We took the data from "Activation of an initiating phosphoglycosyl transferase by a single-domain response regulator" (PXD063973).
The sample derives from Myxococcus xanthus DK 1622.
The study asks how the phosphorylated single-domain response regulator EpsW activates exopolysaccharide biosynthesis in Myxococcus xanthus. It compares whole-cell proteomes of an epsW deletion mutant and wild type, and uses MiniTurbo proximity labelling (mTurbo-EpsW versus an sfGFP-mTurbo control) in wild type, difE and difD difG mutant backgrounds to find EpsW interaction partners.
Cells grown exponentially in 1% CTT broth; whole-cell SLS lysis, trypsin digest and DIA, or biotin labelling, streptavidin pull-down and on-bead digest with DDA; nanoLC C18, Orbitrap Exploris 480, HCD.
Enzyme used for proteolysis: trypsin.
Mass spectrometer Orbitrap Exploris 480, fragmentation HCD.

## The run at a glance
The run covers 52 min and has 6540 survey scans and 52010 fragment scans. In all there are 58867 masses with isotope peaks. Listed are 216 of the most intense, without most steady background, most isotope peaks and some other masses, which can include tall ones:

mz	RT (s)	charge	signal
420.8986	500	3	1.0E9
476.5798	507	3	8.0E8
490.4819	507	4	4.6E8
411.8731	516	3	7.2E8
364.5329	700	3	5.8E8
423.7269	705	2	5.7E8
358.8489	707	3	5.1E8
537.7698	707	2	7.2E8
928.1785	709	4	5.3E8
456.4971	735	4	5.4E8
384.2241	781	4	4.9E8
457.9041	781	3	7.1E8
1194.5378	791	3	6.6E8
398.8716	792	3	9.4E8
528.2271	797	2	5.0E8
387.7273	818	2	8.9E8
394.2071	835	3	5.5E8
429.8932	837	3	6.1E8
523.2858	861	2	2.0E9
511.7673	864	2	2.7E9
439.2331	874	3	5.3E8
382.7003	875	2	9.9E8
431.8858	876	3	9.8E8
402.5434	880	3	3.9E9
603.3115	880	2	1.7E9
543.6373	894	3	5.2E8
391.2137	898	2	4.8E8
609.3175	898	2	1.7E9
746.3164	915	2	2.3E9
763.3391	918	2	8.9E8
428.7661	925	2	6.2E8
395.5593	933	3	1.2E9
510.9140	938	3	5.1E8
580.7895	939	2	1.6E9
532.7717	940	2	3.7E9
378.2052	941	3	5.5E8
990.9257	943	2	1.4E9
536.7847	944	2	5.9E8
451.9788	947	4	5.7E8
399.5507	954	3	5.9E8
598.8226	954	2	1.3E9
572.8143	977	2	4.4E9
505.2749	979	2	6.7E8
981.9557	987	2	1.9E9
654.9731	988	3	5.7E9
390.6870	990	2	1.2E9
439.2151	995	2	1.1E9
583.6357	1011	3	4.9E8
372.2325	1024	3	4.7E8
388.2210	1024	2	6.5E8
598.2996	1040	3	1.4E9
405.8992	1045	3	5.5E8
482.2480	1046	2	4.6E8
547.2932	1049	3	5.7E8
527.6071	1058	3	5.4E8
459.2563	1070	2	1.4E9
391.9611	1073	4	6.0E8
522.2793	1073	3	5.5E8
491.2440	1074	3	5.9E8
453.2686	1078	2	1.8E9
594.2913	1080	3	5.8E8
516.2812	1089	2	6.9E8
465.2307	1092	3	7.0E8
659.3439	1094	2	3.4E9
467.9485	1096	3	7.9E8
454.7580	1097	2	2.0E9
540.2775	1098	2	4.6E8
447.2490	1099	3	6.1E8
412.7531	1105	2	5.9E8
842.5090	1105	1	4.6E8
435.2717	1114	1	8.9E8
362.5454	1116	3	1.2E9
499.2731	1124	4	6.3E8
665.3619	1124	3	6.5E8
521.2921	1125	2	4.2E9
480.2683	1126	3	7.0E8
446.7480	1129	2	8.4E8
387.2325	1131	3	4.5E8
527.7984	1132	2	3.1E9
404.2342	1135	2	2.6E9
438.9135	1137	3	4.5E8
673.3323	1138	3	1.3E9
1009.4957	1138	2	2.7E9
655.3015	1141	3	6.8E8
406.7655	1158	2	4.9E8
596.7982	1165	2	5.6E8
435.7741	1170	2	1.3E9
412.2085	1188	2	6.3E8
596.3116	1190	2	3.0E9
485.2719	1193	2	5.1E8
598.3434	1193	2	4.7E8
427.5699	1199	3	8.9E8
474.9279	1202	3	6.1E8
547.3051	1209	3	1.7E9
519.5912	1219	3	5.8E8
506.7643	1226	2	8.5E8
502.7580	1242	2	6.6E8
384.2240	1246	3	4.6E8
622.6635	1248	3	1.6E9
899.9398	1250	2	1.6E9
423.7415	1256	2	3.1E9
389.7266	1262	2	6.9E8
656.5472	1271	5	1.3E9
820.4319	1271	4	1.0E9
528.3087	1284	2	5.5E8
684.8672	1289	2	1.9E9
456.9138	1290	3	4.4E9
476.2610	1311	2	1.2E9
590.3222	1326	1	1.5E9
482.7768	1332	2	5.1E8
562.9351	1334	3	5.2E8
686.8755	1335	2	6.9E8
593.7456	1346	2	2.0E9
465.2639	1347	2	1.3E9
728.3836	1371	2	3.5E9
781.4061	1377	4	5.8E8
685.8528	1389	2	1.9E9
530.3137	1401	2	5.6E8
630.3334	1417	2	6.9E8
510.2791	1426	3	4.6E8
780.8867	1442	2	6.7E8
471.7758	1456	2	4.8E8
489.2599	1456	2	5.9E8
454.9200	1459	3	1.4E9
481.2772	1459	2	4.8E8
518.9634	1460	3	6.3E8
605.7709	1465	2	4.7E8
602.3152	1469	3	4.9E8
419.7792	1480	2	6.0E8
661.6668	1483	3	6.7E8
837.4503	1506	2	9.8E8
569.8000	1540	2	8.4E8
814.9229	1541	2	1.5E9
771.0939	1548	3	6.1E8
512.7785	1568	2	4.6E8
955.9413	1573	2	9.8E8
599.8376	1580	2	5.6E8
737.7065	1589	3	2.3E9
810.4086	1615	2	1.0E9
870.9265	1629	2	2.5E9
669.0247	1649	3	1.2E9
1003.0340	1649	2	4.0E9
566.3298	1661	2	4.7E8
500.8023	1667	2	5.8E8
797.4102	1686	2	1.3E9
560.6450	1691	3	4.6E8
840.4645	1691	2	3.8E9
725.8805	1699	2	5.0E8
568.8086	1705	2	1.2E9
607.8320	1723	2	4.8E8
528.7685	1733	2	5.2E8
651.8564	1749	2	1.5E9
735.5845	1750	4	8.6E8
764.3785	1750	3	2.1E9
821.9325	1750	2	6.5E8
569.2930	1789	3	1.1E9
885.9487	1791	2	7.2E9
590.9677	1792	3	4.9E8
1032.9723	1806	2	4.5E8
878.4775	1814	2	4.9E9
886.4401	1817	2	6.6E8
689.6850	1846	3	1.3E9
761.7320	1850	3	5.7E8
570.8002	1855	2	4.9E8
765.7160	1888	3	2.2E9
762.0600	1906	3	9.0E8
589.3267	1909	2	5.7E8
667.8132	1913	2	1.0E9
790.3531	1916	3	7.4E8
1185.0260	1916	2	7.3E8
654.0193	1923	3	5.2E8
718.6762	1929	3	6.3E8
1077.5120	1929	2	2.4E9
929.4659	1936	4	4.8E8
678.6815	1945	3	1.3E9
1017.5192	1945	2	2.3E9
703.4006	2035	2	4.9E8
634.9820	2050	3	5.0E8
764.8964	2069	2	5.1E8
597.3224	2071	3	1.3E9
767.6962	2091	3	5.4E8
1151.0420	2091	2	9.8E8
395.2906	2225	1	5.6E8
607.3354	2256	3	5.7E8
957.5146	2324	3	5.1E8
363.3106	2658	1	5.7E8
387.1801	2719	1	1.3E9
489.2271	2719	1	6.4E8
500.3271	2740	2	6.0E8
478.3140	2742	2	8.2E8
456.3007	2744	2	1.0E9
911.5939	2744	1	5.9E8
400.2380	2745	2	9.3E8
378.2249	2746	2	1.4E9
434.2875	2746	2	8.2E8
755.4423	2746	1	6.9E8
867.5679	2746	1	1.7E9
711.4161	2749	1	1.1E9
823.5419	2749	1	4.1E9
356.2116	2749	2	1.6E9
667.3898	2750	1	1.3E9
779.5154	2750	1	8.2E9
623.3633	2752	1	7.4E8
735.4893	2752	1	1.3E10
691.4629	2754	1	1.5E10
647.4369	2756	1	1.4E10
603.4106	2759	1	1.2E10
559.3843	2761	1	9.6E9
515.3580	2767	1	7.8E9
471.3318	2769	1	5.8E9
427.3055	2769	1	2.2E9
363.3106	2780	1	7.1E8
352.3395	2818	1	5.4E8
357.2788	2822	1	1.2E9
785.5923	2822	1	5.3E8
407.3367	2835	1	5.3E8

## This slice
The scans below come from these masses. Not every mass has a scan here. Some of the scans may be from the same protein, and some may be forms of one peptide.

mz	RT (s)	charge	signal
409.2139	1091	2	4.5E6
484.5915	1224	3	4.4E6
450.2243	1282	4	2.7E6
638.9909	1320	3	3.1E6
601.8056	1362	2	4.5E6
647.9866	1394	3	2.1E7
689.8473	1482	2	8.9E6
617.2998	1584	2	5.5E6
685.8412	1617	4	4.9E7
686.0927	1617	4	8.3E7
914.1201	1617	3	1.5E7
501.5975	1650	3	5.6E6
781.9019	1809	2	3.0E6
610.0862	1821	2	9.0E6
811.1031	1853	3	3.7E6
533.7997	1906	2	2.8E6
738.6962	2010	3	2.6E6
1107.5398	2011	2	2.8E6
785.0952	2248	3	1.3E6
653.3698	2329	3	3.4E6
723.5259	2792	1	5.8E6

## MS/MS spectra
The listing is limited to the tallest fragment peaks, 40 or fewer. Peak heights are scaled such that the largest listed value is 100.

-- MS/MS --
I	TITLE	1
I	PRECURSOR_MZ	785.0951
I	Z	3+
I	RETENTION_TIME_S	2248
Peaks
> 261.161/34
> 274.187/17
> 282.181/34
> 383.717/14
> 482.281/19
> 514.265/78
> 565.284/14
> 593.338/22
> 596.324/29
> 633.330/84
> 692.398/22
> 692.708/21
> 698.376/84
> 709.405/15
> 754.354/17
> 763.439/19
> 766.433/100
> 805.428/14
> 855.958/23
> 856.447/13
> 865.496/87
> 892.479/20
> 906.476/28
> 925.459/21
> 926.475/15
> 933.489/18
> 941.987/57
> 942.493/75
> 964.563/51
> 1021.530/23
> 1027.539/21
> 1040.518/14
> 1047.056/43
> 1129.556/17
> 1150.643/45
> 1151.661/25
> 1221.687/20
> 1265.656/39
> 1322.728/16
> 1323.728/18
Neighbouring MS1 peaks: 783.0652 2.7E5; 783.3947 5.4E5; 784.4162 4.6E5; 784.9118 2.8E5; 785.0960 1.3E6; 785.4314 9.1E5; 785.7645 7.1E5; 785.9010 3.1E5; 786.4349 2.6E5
Peptide call: LFPIATTESATAWVVGLNHVAR
Estimated probability: 0.99
Peak identities: 482.281 = y4, 596.324 = y5, 709.405 = y6, 766.433 = y7, 383.717 = y7++, 865.496 = y8, 964.563 = y9, 1150.643 = y10, 1221.687 = y11, 1322.728 = y12, 805.428 = y15++, 906.476 = y17++, 941.987 = y18++, 1047.056 = y20++, 698.376 = y20+++, 261.161 = b2, 942.493 = b9-H2O, 282.181 = int. PIA, 1323.728 = y12 isotope

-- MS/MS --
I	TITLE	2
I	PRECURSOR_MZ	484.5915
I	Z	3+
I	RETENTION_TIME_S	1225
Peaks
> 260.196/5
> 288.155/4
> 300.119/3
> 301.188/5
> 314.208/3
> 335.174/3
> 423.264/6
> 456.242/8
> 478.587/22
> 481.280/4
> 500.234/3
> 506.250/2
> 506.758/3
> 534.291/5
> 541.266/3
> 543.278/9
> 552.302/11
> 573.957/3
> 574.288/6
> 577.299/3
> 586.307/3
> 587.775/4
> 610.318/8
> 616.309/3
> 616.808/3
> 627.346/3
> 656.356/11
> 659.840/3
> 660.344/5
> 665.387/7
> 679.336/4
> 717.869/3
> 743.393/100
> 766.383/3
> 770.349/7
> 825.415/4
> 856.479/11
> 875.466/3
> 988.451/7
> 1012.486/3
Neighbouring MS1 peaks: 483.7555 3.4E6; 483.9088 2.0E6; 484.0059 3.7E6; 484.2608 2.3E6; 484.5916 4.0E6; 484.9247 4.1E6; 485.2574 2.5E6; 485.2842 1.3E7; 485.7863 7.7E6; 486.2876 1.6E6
Peptide call: QGLKAEC[Carbamidomethyl]LEYIK
Estimated probability: 0.99
Peak identities: 260.196 = y2, 423.264 = y3, 552.302 = y4, 665.387 = y5, 825.415 = y6, 577.299 = y9++, 627.346 = b6, 534.291 = y4-H2O, 481.280 = b5-NH3, 610.318 = b6-NH3, 770.349 = b7-NH3, 1012.486 = b9-NH3, 506.250 = b9-H2O++, 587.775 = b10-H2O++, 478.587 = prec-H2O+++
Likely also present: IISLSPDPK [z=2] - 314.208 = b3, 456.242 = y4, 543.278 = y5, 743.393 = y7, 856.479 = y8

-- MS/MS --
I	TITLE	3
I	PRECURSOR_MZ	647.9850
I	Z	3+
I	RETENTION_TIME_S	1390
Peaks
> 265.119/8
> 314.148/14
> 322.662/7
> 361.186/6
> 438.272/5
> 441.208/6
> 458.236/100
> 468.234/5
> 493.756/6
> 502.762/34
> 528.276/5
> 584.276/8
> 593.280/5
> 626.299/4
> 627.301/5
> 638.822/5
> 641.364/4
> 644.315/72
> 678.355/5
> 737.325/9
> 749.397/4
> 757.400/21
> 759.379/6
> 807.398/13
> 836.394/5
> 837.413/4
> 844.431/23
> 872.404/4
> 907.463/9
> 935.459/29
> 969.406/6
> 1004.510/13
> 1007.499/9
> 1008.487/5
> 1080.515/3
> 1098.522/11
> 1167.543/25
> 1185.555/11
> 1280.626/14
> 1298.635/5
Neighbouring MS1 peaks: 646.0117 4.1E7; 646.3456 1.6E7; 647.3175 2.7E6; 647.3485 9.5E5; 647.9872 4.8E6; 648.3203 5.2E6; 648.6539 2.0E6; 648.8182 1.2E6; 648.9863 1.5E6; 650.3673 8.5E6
Peptide call: VVVNHEEQYSIWPADR
Estimated probability: 0.99
Peak identities: 361.186 = y3, 458.236 = y4, 644.315 = y5, 322.662 = y5++, 757.400 = y6, 844.431 = y7, 1007.499 = y8, 872.404 = y14++, 678.355 = b6, 807.398 = b7, 935.459 = b8, 468.234 = b8++, 1098.522 = b9, 1185.555 = b10, 593.280 = b10++, 1298.635 = b11, 441.208 = y4-NH3, 626.299 = y5-H2O, 314.148 = y5-NH3++, 1080.515 = b9-H2O, 1167.543 = b10-H2O, 584.276 = b10-H2O++, 1280.626 = b11-H2O, 907.463 = a8

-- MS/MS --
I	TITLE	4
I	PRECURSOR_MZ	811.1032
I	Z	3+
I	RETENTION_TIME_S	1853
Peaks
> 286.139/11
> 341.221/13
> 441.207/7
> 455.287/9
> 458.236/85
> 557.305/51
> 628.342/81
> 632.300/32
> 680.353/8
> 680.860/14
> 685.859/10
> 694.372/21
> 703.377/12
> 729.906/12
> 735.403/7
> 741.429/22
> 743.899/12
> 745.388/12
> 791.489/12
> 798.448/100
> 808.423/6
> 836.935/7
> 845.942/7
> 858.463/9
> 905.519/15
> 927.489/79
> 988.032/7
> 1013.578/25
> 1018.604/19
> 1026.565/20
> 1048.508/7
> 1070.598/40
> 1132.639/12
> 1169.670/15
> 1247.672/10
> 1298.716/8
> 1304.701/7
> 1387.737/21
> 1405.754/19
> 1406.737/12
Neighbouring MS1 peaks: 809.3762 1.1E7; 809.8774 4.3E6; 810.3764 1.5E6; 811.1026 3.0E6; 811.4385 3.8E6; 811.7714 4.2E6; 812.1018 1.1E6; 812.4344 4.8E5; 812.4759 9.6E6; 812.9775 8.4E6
Peptide call: GLAVVTHINLNDGTVEGLAVPDAR
Estimated probability: 0.99
Peak identities: 458.236 = y4, 557.305 = y5, 628.342 = y6, 741.429 = y7, 798.448 = y8, 927.489 = y9, 1026.565 = y10, 341.221 = b4, 791.489 = b8, 905.519 = b9, 1018.604 = b10, 1132.639 = b11, 1247.672 = b12, 1304.701 = b13, 1405.754 = b14, 703.377 = b14++, 845.942 = b17++, 441.207 = y4-NH3, 1387.737 = b14-H2O, 694.372 = b14-H2O++, 743.899 = b15-H2O++, 808.423 = b16-H2O++, 836.935 = b17-H2O++, 286.139 = int. VEG

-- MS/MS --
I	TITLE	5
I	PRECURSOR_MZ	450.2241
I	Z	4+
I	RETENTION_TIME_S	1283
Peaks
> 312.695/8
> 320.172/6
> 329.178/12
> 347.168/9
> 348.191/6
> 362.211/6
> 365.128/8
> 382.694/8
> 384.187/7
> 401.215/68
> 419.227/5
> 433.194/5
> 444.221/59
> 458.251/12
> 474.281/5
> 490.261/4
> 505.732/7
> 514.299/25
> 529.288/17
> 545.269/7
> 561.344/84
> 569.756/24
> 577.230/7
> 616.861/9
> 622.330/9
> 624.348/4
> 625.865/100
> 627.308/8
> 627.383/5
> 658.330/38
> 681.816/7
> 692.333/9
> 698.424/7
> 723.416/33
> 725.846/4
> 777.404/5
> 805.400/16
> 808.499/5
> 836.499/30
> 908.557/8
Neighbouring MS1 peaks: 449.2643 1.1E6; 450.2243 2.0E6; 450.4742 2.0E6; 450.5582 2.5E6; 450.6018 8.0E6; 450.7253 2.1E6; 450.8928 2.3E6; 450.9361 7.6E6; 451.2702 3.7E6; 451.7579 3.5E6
Peptide call: AYLAQLGAMDHHDLSR
Estimated probability: 0.90
Peak identities: 490.261 = y4, 382.694 = y6++, 505.732 = y8++, 569.756 = y10++, 725.846 = y13++, 348.191 = b3, 419.227 = b4, 681.816 = y12-NH3++, 401.215 = b4-H2O
Likely also present: RGPFAEFTPGDR [z=3] - 347.168 = y3, 444.221 = y4, 458.251 = b4, 529.288 = b5, 545.269 = y5, 658.330 = b6, 692.333 = y6, 805.400 = b7

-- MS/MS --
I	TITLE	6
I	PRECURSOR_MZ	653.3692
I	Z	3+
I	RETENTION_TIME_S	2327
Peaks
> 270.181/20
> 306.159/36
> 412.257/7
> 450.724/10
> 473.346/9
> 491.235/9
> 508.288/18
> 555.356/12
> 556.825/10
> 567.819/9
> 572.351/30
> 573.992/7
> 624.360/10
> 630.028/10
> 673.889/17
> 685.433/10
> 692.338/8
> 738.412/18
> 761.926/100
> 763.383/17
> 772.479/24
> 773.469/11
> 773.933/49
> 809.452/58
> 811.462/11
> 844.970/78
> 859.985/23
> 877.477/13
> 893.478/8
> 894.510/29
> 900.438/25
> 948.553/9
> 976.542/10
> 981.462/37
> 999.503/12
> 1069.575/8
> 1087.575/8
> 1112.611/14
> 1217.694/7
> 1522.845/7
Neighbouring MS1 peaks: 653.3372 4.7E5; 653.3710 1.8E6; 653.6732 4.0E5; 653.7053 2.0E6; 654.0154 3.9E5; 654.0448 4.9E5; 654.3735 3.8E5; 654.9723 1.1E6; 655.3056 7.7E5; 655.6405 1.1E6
Peptide call: APAPVPTVLLVHALTGDMR
Estimated probability: 0.90
Peak identities: 306.159 = y2, 692.338 = y6, 763.383 = y7, 900.438 = y8, 450.724 = y8++, 999.503 = y9, 1522.845 = y14, 761.926 = y14++, 811.462 = y15++, 859.985 = y16++

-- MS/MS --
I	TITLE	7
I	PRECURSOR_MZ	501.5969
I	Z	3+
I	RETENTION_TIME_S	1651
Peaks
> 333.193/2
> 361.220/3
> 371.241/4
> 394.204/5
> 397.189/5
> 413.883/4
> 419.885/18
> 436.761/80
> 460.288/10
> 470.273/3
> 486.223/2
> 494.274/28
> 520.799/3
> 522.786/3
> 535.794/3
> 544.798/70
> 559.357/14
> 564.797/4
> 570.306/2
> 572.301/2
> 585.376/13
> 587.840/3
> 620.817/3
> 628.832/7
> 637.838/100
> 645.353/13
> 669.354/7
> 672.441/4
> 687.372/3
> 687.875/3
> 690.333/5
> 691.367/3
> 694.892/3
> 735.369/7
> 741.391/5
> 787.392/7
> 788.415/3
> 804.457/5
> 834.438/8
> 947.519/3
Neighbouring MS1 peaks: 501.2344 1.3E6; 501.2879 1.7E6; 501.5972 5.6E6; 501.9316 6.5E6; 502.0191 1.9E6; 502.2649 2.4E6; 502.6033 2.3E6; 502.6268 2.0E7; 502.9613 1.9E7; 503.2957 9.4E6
Peptide call: EVWTDMRPLSLR
Estimated probability: 0.99
Peak identities: 585.376 = y5, 371.241 = y6++, 436.761 = y7++, 494.274 = y8++, 544.798 = y9++, 637.838 = y10++, 687.372 = y11++, 535.794 = y9-H2O++, 628.832 = y10-H2O++, 397.189 = b3-H2O, 687.875 = y11++ isotope

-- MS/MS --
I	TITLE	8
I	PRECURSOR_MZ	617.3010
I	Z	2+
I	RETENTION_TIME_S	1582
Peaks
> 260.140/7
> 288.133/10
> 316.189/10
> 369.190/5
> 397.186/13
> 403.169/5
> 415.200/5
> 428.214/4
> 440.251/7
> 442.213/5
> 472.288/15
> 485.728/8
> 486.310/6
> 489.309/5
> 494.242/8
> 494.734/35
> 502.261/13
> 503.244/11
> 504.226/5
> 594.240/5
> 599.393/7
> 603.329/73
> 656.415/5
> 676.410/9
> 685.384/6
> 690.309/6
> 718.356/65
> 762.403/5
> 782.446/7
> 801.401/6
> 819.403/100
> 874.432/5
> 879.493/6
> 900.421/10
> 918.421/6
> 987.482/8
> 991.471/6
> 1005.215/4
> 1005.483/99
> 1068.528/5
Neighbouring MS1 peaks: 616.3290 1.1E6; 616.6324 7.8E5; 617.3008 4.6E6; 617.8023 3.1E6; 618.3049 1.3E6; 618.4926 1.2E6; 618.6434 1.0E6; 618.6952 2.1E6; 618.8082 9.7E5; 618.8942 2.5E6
Peptide call: EVWTDMRPLS
Estimated probability: 0.99
Peak identities: 316.189 = y3, 472.288 = y4, 603.329 = y5, 718.356 = y6, 819.403 = y7, 1005.483 = y8, 503.244 = y8++, 415.200 = b3, 918.421 = b7, 987.482 = y8-H2O, 494.242 = y8-H2O++, 494.734 = y8-NH3++, 397.186 = b3-H2O, 260.140 = int. WT-CO, 288.133 = int. WT, 504.226 = int. TDMR

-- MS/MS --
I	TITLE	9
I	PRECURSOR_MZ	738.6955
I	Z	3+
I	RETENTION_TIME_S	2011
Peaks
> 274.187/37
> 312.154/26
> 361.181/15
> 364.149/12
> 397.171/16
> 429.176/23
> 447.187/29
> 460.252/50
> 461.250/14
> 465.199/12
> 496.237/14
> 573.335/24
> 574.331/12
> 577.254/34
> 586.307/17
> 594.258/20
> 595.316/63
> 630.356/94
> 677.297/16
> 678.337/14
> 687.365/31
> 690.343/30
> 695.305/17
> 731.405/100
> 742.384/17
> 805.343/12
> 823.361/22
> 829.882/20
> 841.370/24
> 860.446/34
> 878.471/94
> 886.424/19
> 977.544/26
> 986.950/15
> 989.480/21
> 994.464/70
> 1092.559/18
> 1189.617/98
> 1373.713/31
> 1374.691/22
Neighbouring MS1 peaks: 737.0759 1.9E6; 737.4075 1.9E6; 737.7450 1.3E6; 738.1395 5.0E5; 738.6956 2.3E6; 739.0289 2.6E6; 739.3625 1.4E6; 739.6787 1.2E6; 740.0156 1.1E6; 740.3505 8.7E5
Peptide call: EAYTFTQPSPDVFTGLGEVR
Estimated probability: 0.99
Peak identities: 274.187 = y2, 460.252 = y4, 573.335 = y5, 630.356 = y6, 731.405 = y7, 878.471 = y8, 977.544 = y9, 1092.559 = y10, 1189.617 = y11, 595.316 = y11++, 1373.713 = y13, 687.365 = y13++, 364.149 = b3, 465.199 = b4, 841.370 = b7, 586.307 = y11-H2O++, 742.384 = y14-H2O++, 447.187 = b4-H2O, 594.258 = b5-H2O, 695.305 = b6-H2O, 823.361 = b7-H2O, 312.154 = int. PDV, 397.171 = int. PSPD, 496.237 = int. PSPDV

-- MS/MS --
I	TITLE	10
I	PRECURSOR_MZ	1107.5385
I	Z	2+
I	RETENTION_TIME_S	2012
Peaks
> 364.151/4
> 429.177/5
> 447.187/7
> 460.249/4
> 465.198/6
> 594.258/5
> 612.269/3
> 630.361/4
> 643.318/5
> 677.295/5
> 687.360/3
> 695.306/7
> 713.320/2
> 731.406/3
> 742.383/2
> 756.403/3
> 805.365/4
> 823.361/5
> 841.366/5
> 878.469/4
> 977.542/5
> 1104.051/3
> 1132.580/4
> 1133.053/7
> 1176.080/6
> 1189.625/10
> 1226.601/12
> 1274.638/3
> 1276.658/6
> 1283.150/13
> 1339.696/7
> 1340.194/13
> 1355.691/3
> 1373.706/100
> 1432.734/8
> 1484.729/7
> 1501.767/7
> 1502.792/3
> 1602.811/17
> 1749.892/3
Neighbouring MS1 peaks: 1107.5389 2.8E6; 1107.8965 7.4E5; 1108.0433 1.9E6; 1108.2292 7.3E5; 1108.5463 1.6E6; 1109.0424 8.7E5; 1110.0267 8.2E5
The same neutral mass as scan 9, in a different charge state and at about the same time. The peaks in common include scan 9's y4, y6, y7, y8, y9, y11, y13 and y13++.
Peptide call: EAYTFTQPSPDVFTGLGEVR
Estimated probability: 0.99
Peak identities: 460.249 = y4, 630.361 = y6, 731.406 = y7, 878.469 = y8, 977.542 = y9, 1189.625 = y11, 1276.658 = y12, 1373.706 = y13, 687.360 = y13++, 1501.767 = y14, 1602.811 = y15, 1749.892 = y16, 364.151 = b3, 465.198 = b4, 612.269 = b5, 713.320 = b6, 841.366 = b7, 1355.691 = y13-H2O, 1484.729 = y14-NH3, 742.383 = y14-H2O++, 447.187 = b4-H2O, 594.258 = b5-H2O, 695.306 = b6-H2O, 823.361 = b7-H2O

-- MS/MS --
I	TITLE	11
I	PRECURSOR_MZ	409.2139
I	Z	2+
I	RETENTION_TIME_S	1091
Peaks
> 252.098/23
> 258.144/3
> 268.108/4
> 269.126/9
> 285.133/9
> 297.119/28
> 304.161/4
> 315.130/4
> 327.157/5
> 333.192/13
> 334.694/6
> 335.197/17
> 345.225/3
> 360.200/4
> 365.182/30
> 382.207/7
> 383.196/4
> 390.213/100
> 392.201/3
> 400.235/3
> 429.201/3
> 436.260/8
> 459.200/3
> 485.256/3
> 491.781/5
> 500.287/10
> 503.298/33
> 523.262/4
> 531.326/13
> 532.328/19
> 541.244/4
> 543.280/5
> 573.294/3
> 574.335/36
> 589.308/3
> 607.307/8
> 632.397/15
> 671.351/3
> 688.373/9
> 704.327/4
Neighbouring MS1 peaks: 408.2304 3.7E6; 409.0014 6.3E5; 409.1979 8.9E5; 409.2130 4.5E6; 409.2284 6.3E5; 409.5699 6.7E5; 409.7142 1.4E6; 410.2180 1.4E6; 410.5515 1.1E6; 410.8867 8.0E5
Peptide call: ENALGWK
Estimated probability: 0.98
Peak identities: 333.192 = y2, 390.213 = y3, 503.298 = y4, 574.335 = y5, 688.373 = y6, 315.130 = b3, 671.351 = y6-NH3, 297.119 = b3-H2O

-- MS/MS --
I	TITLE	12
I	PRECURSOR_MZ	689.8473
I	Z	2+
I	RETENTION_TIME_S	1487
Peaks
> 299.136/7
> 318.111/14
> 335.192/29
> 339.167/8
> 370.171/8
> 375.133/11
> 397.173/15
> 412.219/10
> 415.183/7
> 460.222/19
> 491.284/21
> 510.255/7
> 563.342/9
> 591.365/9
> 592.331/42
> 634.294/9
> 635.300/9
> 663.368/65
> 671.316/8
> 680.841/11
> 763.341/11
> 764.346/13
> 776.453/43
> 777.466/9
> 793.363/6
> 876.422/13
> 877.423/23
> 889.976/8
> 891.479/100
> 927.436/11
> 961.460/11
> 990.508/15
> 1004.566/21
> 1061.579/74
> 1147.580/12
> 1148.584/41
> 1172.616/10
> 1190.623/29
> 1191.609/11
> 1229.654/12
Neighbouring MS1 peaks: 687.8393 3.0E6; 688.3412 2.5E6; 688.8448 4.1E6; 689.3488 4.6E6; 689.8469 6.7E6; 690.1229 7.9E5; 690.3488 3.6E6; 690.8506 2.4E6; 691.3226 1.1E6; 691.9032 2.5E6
Peptide call: GMEGLDLATGVSTK
Estimated probability: 0.99
Peak identities: 335.192 = y3, 491.284 = y5, 592.331 = y6, 663.368 = y7, 776.453 = y8, 891.479 = y9, 1004.566 = y10, 1061.579 = y11, 1190.623 = y12, 318.111 = b3, 375.133 = b4, 1172.616 = y12-H2O, 927.436 = b10-H2O, 680.841 = prec-H2O++, 415.183 = int. EGLD

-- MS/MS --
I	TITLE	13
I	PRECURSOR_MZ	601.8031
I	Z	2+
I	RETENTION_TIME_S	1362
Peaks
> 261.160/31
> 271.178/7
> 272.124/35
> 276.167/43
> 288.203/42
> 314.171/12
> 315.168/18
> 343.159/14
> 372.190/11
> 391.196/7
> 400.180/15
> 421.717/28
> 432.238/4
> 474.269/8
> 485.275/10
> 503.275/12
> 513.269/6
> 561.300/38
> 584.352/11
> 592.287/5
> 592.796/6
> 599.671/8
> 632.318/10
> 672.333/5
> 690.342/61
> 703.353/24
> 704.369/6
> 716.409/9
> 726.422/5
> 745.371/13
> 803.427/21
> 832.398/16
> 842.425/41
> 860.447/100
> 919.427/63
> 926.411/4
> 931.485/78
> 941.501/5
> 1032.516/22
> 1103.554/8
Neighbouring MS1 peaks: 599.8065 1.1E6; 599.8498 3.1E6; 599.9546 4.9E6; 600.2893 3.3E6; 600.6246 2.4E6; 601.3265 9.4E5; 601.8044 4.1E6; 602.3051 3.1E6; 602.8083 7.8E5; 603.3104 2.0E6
Peptide call: N[Deamidated]GVAGIEGIDTR
Estimated probability: 0.95
Peak identities: 276.167 = y2, 391.196 = y3, 561.300 = y5, 690.342 = y6, 803.427 = y7, 860.447 = y8, 931.485 = y9, 272.124 = b3, 343.159 = b4, 400.180 = b5, 513.269 = b6, 672.333 = y6-H2O, 315.168 = a4, 372.190 = a5, 485.275 = a6, 592.796 = prec-H2O++

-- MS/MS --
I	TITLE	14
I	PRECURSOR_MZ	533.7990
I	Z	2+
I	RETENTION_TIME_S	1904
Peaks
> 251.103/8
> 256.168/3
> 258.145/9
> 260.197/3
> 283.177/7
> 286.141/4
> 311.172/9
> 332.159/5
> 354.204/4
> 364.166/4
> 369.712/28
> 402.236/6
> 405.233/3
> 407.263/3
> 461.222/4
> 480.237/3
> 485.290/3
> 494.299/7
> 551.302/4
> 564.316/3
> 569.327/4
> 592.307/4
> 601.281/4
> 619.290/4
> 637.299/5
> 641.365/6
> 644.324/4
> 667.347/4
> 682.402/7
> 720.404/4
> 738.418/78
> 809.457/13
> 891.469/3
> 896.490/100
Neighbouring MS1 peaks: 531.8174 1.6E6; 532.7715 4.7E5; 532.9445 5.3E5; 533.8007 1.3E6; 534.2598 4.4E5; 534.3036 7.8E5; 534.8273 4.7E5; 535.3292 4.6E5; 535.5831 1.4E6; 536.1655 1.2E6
Peptide call: AVSAPFSFLK
Estimated probability: 0.99
Peak identities: 260.197 = y2, 407.263 = y3, 494.299 = y4, 641.365 = y5, 738.418 = y6, 369.712 = y6++, 809.457 = y7, 405.233 = y7++, 896.490 = y8, 258.145 = b3, 720.404 = y6-H2O, 311.172 = b4-H2O, 332.159 = int. PFS

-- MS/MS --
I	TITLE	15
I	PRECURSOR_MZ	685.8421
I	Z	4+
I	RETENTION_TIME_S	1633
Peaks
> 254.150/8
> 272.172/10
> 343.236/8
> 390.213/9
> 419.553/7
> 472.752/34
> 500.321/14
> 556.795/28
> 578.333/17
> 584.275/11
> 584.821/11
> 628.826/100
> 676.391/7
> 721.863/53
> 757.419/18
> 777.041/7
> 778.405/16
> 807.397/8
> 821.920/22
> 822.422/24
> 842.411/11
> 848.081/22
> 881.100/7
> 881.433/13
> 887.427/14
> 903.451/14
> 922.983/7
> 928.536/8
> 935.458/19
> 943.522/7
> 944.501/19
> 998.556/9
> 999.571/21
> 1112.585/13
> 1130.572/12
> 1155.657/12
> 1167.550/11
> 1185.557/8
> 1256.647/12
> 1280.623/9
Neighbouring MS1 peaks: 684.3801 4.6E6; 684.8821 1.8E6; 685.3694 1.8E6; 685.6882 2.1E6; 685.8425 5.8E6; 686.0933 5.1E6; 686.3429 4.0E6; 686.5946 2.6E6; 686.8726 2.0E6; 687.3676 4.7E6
Compared with scan 3, this peptide measures about 798.41 Da heavier. Recurring here: that scan's b7, b8 and b10. Moved by the same mass, divided by the ion's charge: scan 3's y4 to 1256.647 (y11 here), y5++ to 721.863 (y12++ here).
Peptide call: VVVNHEEQYSIWPADRENALGWK
Estimated probability: 0.90
Peak identities: 390.213 = y3, 1256.647 = y11, 628.826 = y11++, 419.553 = y11+++, 721.863 = y12++, 778.405 = y13++, 821.920 = y14++, 903.451 = y15++, 777.041 = y19+++, 848.081 = y21+++, 881.100 = y22+++, 807.397 = b7, 935.458 = b8, 1185.557 = b10, 1167.550 = b10-H2O, 584.275 = b10-H2O++, 1280.623 = b11-H2O, 822.422 = y14++ isotope, 881.433 = y22+++ isotope

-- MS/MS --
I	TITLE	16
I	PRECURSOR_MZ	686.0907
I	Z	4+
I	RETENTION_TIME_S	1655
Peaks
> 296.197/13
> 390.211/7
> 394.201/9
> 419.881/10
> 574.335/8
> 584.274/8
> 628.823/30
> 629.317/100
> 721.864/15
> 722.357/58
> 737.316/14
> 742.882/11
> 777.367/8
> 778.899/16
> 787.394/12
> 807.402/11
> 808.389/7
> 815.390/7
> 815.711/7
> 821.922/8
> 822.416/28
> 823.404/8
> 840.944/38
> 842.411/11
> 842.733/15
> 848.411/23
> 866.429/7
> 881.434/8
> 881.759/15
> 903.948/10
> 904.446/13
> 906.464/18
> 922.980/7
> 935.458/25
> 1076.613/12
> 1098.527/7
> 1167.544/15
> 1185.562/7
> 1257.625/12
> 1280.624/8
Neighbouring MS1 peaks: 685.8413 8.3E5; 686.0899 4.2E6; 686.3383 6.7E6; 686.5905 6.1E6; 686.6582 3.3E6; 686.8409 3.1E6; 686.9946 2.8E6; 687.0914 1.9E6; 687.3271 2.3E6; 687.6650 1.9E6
Relative to scan 15, the neutral mass is about 0.99 Da heavier. The peaks in common include that scan's b7, b8, b10 and y3. Shifted by that mass, divided by the ion's charge: that scan's y11 to 1257.625, y11++ to 629.317, y11+++ to 419.881, y12++ to 722.357, y13++ to 778.899.
Peptide call: VVVNHEEQYSIWPADREN[Deamidated]ALGWK
Estimated probability: 0.90
Peak identities: 390.211 = y3, 574.335 = y5, 1257.625 = y11, 629.317 = y11++, 419.881 = y11+++, 722.357 = y12++, 778.899 = y13++, 822.416 = y14++, 903.948 = y15++, 777.367 = y19+++, 815.390 = y20+++, 848.411 = y21+++, 881.434 = y22+++, 807.402 = b7, 935.458 = b8, 1098.527 = b9, 1185.562 = b10, 1167.544 = b10-H2O, 584.274 = b10-H2O++, 1280.624 = b11-H2O, 904.446 = y15++ isotope

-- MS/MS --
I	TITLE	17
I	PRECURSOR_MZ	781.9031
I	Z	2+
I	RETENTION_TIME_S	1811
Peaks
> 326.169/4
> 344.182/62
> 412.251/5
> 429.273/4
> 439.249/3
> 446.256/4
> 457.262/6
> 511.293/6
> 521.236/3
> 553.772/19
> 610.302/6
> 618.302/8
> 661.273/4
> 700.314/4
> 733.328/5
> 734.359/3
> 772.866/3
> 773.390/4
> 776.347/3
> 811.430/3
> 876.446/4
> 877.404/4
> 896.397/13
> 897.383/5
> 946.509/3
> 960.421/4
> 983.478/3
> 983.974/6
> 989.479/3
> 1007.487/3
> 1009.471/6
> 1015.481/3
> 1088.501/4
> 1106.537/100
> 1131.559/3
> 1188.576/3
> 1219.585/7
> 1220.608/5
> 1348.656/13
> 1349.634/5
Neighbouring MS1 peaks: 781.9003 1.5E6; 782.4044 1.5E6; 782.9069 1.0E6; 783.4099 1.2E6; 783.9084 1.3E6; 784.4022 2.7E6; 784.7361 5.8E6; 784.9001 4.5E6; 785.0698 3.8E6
Peptide call: TLELPLYDGDVEAK
Estimated probability: 0.99
Peak identities: 446.256 = y4, 618.302 = y6, 733.328 = y7, 896.397 = y8, 1009.471 = y9, 1106.537 = y10, 553.772 = y10++, 610.302 = y11++, 1348.656 = y12, 344.182 = b3, 457.262 = b4, 1088.501 = y10-H2O, 326.169 = b3-H2O, 439.249 = b4-H2O, 773.390 = prec-NH3++, 661.273 = int. PLYDGD

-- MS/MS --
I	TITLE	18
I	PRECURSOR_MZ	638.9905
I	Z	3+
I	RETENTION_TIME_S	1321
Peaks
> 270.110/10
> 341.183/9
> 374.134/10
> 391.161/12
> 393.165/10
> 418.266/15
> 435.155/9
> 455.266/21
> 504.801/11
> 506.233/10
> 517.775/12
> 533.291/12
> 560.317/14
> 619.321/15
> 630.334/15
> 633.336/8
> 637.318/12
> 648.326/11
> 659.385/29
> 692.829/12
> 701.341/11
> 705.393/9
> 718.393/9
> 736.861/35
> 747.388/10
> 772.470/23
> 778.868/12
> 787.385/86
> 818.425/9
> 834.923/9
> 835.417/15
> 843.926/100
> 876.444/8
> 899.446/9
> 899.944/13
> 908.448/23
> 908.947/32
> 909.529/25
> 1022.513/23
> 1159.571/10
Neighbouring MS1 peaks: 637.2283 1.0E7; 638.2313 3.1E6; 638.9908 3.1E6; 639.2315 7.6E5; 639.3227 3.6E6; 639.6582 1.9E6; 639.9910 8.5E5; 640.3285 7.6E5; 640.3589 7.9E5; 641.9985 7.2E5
Peptide call: VEITAQNHGFAVDDASLK
Estimated probability: 0.99
Peak identities: 418.266 = y4, 533.291 = y5, 648.326 = y6, 747.388 = y7, 818.425 = y8, 1022.513 = y10, 1159.571 = y11, 637.318 = y12++, 701.341 = y13++, 736.861 = y14++, 787.385 = y15++, 843.926 = y16++, 908.448 = y17++, 692.829 = y13-NH3++, 778.868 = y15-NH3++, 834.923 = y16-H2O++, 835.417 = y16-NH3++, 899.446 = y17-H2O++, 899.944 = y17-H2O++ isotope, 908.947 = y17++ isotope

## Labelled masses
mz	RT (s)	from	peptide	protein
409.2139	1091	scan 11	ENALGWK	MbtH-like domain protein (Q1D7Q2)
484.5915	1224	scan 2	QGLKAEC[Carbamidomethyl]LEYIK	MbtH-like domain protein (Q1D7Q2)
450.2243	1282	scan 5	AYLAQLGAMDHHDLSR	metXA
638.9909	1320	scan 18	VEITAQNHGFAVDDASLK	carA
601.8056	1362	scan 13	N[Deamidated]GVAGIEGIDTR	carA
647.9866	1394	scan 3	VVVNHEEQYSIWPADR	MbtH-like domain protein (Q1D7Q2)
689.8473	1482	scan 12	GMEGLDLATGVSTK	carA
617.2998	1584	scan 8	EVWTDMRPLS	MbtH-like domain protein (Q1D7Q2)
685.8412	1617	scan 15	VVVNHEEQYSIWPADRENALGWK	MbtH-like domain protein (Q1D7Q2)
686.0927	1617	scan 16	VVVNHEEQYSIWPADREN[Deamidated]ALGWK	MbtH-like domain protein (Q1D7Q2)
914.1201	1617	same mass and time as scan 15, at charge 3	VVVNHEEQYSIWPADRENALGWK	MbtH-like domain protein (Q1D7Q2)
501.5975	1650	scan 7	EVWTDMRPLSLR	MbtH-like domain protein (Q1D7Q2)
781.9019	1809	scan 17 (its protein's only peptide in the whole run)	TLELPLYDGDVEAK	NADPH-dependent FMN reductase (Q1CYA2) (rests on one peptide)
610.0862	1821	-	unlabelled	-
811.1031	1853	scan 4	GLAVVTHINLNDGTVEGLAVPDAR	carA
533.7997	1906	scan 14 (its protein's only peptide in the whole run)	AVSAPFSFLK	Fatty acid hydroxylase (A0AAF1D801) (rests on one peptide)
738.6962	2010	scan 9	EAYTFTQPSPDVFTGLGEVR	carA
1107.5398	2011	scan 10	EAYTFTQPSPDVFTGLGEVR	carA
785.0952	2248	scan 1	LFPIATTESATAWVVGLNHVAR	metXA
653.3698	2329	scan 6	APAPVPTVLLVHALTGDMR	metXA
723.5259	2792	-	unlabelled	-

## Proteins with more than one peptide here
- Scans 1, 5 and 6: 3 peptides of Homoserine O-acetyltransferase (metXA, Q1CZY4). These scans cover residues 88-106, 230-251 and 322-337 of its 439 residues.
- Scans 2, 3, 7, 8, 11, 15 and 16: 6 peptides of MbtH-like domain protein (MXAN_3118, Q1D7Q2). These scans cover residues 13-35 and 40-63 of its 71 residues.
- Scans 4, 9, 10, 12, 13 and 18: 5 peptides of Carbamoyl phosphate synthase small chain (carA, Q1D6L7). These scans cover residues 105-116, 151-184 and 303-344 of its 374 residues.